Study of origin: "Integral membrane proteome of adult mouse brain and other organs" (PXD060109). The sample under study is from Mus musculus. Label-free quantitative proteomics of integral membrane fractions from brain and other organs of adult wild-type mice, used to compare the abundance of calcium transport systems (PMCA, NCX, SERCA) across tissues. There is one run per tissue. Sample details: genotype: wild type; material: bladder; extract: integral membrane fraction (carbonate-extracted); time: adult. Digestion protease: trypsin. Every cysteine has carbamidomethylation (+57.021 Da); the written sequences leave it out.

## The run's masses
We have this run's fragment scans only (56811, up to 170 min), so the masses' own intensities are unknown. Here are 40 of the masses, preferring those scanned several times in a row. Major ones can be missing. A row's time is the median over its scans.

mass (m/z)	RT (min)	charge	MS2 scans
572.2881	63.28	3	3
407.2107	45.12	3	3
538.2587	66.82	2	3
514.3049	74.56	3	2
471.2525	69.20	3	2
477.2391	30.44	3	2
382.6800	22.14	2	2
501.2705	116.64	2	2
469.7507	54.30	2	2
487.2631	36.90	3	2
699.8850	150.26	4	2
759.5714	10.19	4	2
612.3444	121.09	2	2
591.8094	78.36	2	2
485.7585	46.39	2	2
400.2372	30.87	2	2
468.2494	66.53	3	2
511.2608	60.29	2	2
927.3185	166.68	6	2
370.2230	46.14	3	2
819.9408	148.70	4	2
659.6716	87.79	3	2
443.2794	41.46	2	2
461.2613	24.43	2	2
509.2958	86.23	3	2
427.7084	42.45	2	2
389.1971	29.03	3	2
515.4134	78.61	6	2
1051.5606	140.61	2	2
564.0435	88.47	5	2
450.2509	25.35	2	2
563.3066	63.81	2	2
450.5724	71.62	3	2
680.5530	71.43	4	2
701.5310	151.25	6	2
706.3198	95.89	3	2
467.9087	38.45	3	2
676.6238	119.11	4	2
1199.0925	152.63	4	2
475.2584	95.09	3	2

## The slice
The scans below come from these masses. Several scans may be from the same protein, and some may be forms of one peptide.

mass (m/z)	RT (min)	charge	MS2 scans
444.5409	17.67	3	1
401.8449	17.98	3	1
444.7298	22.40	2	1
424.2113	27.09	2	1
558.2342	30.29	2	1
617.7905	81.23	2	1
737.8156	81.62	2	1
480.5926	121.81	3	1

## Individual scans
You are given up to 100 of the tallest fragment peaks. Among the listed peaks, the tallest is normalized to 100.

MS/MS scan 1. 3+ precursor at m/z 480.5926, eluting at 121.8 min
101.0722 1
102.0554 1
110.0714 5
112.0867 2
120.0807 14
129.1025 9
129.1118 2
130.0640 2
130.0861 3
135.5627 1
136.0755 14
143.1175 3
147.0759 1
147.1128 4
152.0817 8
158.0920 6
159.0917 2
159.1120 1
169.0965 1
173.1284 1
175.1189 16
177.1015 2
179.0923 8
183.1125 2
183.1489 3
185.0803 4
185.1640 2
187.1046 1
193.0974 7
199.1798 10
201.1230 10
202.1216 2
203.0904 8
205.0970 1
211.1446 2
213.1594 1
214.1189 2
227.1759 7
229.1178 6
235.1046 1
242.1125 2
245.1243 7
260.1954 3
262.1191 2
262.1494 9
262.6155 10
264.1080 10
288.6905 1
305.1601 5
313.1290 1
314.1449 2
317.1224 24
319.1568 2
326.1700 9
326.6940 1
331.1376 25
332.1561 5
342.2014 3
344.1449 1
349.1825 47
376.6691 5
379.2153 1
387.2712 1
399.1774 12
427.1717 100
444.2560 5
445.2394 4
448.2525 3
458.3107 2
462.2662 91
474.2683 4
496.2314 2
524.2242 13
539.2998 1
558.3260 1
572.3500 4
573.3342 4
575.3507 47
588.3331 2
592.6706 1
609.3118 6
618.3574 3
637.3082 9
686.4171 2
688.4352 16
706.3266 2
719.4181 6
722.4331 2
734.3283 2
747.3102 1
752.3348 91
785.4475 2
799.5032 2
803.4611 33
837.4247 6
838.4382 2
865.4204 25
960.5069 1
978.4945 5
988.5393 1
Annotation: {"y_1": 147.1128, "y_5": 575.3507, "y_6": 688.4352, "y_7": 803.4611, "b_5": 637.3082, "b_5++": 319.1568, "b_6": 752.3348, "b_6++": 376.6691, "b_7": 865.4204, "b_9++": 539.2998, "y_1-H2O": 129.1025, "y_1-NH3": 130.0861, "y_7-H2O": 785.4475, "b_6-H2O": 734.3283, "a_1": 101.0722, "a_7": 837.4247, "internal-VLE": 342.2014, "imm E": 102.0554, "imm H": 110.0714, "imm R-NH3": 112.0867, "imm R": 129.1118}
Top hit: QHSQRDLVLESK
Match confidence: 40%
Other candidates: something else (60%)
Source protein: Protein phosphatase 1 regulatory subunit 12C (Ppp1r12c, Q3UMT1), if the peptide is right

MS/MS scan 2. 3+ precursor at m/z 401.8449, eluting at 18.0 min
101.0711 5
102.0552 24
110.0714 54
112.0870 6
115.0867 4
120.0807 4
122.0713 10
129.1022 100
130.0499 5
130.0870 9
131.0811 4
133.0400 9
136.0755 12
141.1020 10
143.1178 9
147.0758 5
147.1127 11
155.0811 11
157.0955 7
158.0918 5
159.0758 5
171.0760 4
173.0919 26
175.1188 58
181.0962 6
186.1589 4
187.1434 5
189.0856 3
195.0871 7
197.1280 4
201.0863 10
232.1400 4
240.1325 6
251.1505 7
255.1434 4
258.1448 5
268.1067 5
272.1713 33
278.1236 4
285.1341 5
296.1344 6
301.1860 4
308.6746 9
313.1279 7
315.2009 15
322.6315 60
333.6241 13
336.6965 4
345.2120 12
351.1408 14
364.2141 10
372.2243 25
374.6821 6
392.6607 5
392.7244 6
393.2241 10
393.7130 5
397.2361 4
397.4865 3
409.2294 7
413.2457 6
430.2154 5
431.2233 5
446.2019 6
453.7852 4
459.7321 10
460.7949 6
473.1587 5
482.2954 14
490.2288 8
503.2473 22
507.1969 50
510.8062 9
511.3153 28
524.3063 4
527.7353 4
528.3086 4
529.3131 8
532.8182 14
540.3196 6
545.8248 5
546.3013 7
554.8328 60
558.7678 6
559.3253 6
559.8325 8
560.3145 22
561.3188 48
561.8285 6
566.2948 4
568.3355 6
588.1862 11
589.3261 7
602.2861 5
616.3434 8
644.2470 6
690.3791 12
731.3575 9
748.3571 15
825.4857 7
Annotation: -
Top hit: no confident match

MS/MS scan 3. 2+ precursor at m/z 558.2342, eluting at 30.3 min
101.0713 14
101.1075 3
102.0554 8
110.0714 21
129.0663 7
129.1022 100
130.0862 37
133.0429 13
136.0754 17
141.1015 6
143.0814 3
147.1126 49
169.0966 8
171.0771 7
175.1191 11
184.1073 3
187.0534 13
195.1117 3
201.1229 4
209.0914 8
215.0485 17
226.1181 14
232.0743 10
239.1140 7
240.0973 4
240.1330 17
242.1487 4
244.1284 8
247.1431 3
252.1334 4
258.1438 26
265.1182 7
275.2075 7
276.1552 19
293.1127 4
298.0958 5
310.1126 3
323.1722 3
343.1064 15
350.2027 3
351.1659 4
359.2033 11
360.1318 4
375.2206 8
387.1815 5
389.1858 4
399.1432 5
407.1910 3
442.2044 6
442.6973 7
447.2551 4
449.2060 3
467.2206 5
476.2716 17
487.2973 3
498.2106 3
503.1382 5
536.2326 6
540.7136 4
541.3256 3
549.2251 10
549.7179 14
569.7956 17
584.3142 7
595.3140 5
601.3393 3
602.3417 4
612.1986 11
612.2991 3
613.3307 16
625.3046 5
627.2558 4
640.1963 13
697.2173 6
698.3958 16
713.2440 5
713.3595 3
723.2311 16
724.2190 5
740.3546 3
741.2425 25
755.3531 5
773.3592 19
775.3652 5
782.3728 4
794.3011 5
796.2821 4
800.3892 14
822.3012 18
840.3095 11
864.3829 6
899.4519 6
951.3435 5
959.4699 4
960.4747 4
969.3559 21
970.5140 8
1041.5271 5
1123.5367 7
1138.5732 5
Annotation: {"y_1": 147.1126, "y_2": 276.1552, "y_3": 375.2206, "y_4": 476.2716, "y_5": 613.3307, "y_6": 773.3592, "y_6++": 387.1815, "y_7++": 442.6973, "b_2": 232.0743, "b_3": 343.1064, "b_4": 503.1382, "b_5": 640.1963, "b_6": 741.2425, "b_7": 840.3095, "b_8": 969.3559, "y_1-H2O": 129.1022, "y_1-NH3": 130.0862, "y_2-H2O": 258.1438, "y_5-H2O": 595.3140, "y_6-H2O": 755.3531, "b_6-H2O": 723.2311, "b_6-NH3": 724.2190, "b_7-H2O": 822.3012, "b_8-H2O": 951.3435, "a_1": 133.0429, "a_5": 612.1986, "a_6": 713.2440, "precursor-H2O++": 549.2251, "precursor-NH3++": 549.7179, "internal-TV": 201.1229, "internal-HT": 239.1140, "internal-CH": 298.0958, "internal-CHT": 399.1432, "internal-HTVE": 467.2206, "internal-CHTV": 498.2106, "imm K": 101.1075, "imm E": 102.0554, "imm H": 110.0714}
Top hit: CAQ[Ammonia-loss]CHTVEK
Match confidence: 75%
Other candidates: something else (25%)
Source protein: Cytochrome c, somatic (Cycs, P62897) (or a close relative), if the peptide is right

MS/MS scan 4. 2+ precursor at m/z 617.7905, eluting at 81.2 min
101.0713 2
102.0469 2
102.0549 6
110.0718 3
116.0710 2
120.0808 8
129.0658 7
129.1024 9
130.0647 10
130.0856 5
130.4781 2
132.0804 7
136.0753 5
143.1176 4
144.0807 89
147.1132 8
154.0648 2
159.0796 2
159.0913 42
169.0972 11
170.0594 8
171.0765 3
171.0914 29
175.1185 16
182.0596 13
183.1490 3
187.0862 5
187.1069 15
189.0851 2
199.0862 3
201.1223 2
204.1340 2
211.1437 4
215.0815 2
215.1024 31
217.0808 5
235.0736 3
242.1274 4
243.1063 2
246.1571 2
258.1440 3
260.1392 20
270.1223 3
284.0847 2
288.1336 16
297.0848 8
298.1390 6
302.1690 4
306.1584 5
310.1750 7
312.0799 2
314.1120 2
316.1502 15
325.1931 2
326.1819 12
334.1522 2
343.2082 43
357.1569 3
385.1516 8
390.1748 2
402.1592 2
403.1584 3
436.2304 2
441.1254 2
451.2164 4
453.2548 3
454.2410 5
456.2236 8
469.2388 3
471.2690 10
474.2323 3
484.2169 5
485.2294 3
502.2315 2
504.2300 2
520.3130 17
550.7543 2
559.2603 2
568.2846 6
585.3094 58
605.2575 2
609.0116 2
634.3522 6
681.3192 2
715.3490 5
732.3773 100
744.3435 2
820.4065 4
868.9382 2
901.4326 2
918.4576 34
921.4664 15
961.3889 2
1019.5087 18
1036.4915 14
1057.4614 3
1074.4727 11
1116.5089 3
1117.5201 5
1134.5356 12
Annotation: -
Top hit: no peptide assigned

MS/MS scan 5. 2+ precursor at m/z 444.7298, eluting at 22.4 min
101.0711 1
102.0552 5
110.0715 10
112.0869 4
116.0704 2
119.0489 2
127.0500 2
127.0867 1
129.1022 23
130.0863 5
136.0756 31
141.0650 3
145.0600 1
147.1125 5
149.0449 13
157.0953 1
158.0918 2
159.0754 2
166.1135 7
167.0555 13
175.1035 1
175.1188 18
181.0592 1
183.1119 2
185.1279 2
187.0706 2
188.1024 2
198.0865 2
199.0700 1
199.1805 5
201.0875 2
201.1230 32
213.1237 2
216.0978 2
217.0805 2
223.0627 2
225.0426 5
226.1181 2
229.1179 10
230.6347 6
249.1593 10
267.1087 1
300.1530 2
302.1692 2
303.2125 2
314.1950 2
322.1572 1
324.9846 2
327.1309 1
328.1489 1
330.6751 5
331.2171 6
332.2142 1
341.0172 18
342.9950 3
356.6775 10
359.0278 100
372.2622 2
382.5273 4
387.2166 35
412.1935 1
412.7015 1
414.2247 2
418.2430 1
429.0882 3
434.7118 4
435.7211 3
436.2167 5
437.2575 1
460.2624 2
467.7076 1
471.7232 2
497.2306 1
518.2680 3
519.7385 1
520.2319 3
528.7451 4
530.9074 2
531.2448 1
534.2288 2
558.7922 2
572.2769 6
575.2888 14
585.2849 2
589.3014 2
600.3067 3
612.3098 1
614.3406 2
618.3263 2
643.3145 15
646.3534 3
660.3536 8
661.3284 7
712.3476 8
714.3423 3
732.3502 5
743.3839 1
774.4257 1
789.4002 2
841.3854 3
Annotation: {"y_1": 175.1188, "y_2": 331.2171, "y_3": 460.2624, "y_4": 589.3014, "y_5++": 330.6751, "y_6++": 387.2166, "b_2": 229.1179, "b_3": 300.1530, "b_6": 714.3423, "y_1-NH3": 158.0918, "y_2-NH3": 314.1950, "y_4-NH3": 572.2769, "y_5-NH3": 643.3145, "y_5-NH3++": 322.1572, "a_2": 201.1230, "precursor-H2O++": 435.7211, "precursor-NH3++": 436.2167, "imm E": 102.0552, "imm R-NH3": 112.0869}
Top hit: DLAEERR
Match confidence: 90%

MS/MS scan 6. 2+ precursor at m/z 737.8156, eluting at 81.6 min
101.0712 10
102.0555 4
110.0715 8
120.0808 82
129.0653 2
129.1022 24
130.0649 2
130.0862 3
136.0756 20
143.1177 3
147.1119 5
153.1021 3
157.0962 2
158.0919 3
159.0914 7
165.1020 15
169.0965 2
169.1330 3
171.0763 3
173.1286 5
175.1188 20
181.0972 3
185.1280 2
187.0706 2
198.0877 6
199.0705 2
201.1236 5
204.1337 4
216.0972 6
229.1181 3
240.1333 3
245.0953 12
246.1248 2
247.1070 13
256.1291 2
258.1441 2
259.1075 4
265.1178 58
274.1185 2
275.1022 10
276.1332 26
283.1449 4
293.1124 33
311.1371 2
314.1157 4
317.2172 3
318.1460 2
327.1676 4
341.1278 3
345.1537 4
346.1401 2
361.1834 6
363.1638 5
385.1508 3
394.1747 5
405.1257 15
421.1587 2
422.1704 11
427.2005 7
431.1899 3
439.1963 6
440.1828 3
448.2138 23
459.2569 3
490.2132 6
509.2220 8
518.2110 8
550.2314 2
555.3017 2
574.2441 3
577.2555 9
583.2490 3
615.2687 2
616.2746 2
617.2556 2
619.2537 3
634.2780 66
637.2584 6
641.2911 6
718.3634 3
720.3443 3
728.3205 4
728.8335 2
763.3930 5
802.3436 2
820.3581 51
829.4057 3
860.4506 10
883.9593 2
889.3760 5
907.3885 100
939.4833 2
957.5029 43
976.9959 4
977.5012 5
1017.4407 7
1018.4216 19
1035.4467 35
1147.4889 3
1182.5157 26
Annotation: {"y_1": 175.1188, "y_3": 361.1834, "y_4": 448.2138, "y_5": 577.2555, "y_6": 634.2780, "y_7": 820.3581, "y_8": 907.3885, "y_9": 1035.4467, "y_10": 1182.5157, "b_2": 293.1124, "b_3": 440.1828, "y_1-NH3": 158.0919, "y_4-NH3": 431.1899, "y_6-NH3": 617.2556, "y_7-H2O": 802.3436, "y_8-H2O": 889.3760, "y_9-H2O": 1017.4407, "y_9-NH3": 1018.4216, "y_9-H2O++": 509.2220, "y_10-NH3++": 583.2490, "b_2-H2O": 275.1022, "b_3-H2O": 422.1704, "b_4-H2O": 550.2314, "b_5-H2O": 637.2584, "a_1": 102.0555, "a_2": 265.1178, "internal-GE": 187.0706, "internal-QS-H2O": 198.0877, "internal-QS": 216.0972, "internal-SW-CO": 246.1248, "internal-SW": 274.1185, "internal-FQ": 276.1332, "internal-YF-CO": 283.1449, "internal-YF": 311.1371, "internal-FQS-H2O": 345.1537, "internal-FQS": 363.1638, "internal-YFQ": 439.1963, "imm Q": 101.0712, "imm F": 120.0808, "imm Y": 136.0756, "imm W": 159.0914}
Top hit: EYFQSWGESGER
Match confidence: 99%
Source protein: Lanosterol 14-alpha demethylase (Cyp51a1, Q8K0C4)

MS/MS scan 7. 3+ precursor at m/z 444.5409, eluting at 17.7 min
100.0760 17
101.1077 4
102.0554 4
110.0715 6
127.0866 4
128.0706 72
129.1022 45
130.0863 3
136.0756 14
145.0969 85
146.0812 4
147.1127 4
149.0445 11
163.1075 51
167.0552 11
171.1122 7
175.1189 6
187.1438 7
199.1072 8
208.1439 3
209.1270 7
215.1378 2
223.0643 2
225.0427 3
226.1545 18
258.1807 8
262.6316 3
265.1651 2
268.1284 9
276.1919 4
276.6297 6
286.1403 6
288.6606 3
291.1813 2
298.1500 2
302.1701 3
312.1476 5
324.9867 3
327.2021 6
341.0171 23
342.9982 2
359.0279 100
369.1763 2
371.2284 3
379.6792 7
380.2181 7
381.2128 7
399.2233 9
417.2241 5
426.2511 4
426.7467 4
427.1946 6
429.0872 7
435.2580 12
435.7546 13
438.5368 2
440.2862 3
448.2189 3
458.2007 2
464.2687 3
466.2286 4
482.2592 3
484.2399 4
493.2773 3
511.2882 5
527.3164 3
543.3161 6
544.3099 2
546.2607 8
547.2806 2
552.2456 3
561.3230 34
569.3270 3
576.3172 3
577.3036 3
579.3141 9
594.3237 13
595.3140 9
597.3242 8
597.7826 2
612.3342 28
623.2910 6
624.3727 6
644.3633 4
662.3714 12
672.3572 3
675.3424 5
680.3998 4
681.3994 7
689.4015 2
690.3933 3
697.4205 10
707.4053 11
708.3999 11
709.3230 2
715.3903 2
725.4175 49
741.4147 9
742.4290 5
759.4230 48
Annotation: {"y_1": 175.1189, "y_3": 417.2241, "y_4": 546.2607, "y_5": 709.3230, "y_9++": 597.7826, "b_4": 552.2456, "b_4++": 276.6297, "b_5": 623.2910, "b_5++": 312.1476, "b_7++": 458.2007, "precursor-H2O+++": 438.5368, "imm E": 102.0554, "imm H": 110.0715, "imm Y": 136.0756}
Top hit: HREEAYENQR
Match confidence: 90%
Source protein: Tectonin beta-propeller repeat-containing protein 1 (Tecpr1, Q80VP0)

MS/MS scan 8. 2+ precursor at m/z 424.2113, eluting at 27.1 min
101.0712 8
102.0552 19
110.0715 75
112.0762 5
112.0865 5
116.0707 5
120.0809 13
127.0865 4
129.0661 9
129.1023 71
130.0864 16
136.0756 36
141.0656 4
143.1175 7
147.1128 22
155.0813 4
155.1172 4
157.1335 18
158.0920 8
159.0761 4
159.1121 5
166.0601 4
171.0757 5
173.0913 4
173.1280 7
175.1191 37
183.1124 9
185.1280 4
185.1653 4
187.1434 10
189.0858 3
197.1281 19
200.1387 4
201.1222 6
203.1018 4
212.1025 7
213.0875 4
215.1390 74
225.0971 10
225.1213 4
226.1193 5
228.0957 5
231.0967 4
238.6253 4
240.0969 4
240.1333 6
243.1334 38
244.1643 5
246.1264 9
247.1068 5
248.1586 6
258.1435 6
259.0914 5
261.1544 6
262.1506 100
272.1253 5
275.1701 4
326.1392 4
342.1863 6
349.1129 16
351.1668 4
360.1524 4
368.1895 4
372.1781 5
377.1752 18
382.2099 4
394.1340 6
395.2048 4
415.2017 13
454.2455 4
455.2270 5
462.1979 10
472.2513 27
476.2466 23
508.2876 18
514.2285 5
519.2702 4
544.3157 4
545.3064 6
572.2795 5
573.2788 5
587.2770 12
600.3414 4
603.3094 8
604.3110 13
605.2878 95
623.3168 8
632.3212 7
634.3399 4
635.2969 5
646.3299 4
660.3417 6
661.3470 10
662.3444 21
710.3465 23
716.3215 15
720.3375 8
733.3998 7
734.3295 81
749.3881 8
Annotation: {"y_1": 175.1191, "y_2": 262.1506, "y_3": 377.1752, "y_4": 476.2466, "y_4++": 238.6253, "y_5": 605.2878, "y_6": 734.3295, "b_2": 243.1334, "b_3": 372.1781, "y_1-NH3": 158.0920, "y_3-NH3": 360.1524, "y_5-H2O": 587.2770, "y_6-H2O": 716.3215, "b_2-H2O": 225.1213, "a_2": 215.1390, "precursor-H2O++": 415.2017, "internal-EE-CO": 231.0967, "internal-EE": 259.0914, "imm E": 102.0552, "imm R-NH3": 112.0865}
Top hit: IEEVDSR
Match confidence: 99%
Source protein: SH3 and multiple ankyrin repeat domains protein 1 (Shank1, D3YZU1) (or a close relative)

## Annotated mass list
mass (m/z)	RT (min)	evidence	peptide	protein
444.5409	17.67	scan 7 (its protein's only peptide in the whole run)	HREEAYENQR	Tecpr1 (rests on one peptide)
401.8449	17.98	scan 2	unknown	-
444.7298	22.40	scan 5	DLAEERR	-
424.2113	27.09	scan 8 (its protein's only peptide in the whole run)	IEEVDSR	Shank1 (or a close relative) (rests on one peptide)
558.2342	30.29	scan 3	CAQ[Ammonia-loss]CHTVEK (uncertain)	Cycs (or a close relative), if the peptide is right
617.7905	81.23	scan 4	unknown	-
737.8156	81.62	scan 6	EYFQSWGESGER	Cyp51a1
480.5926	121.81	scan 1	QHSQRDLVLESK (only a guess)	Ppp1r12c, if the peptide is right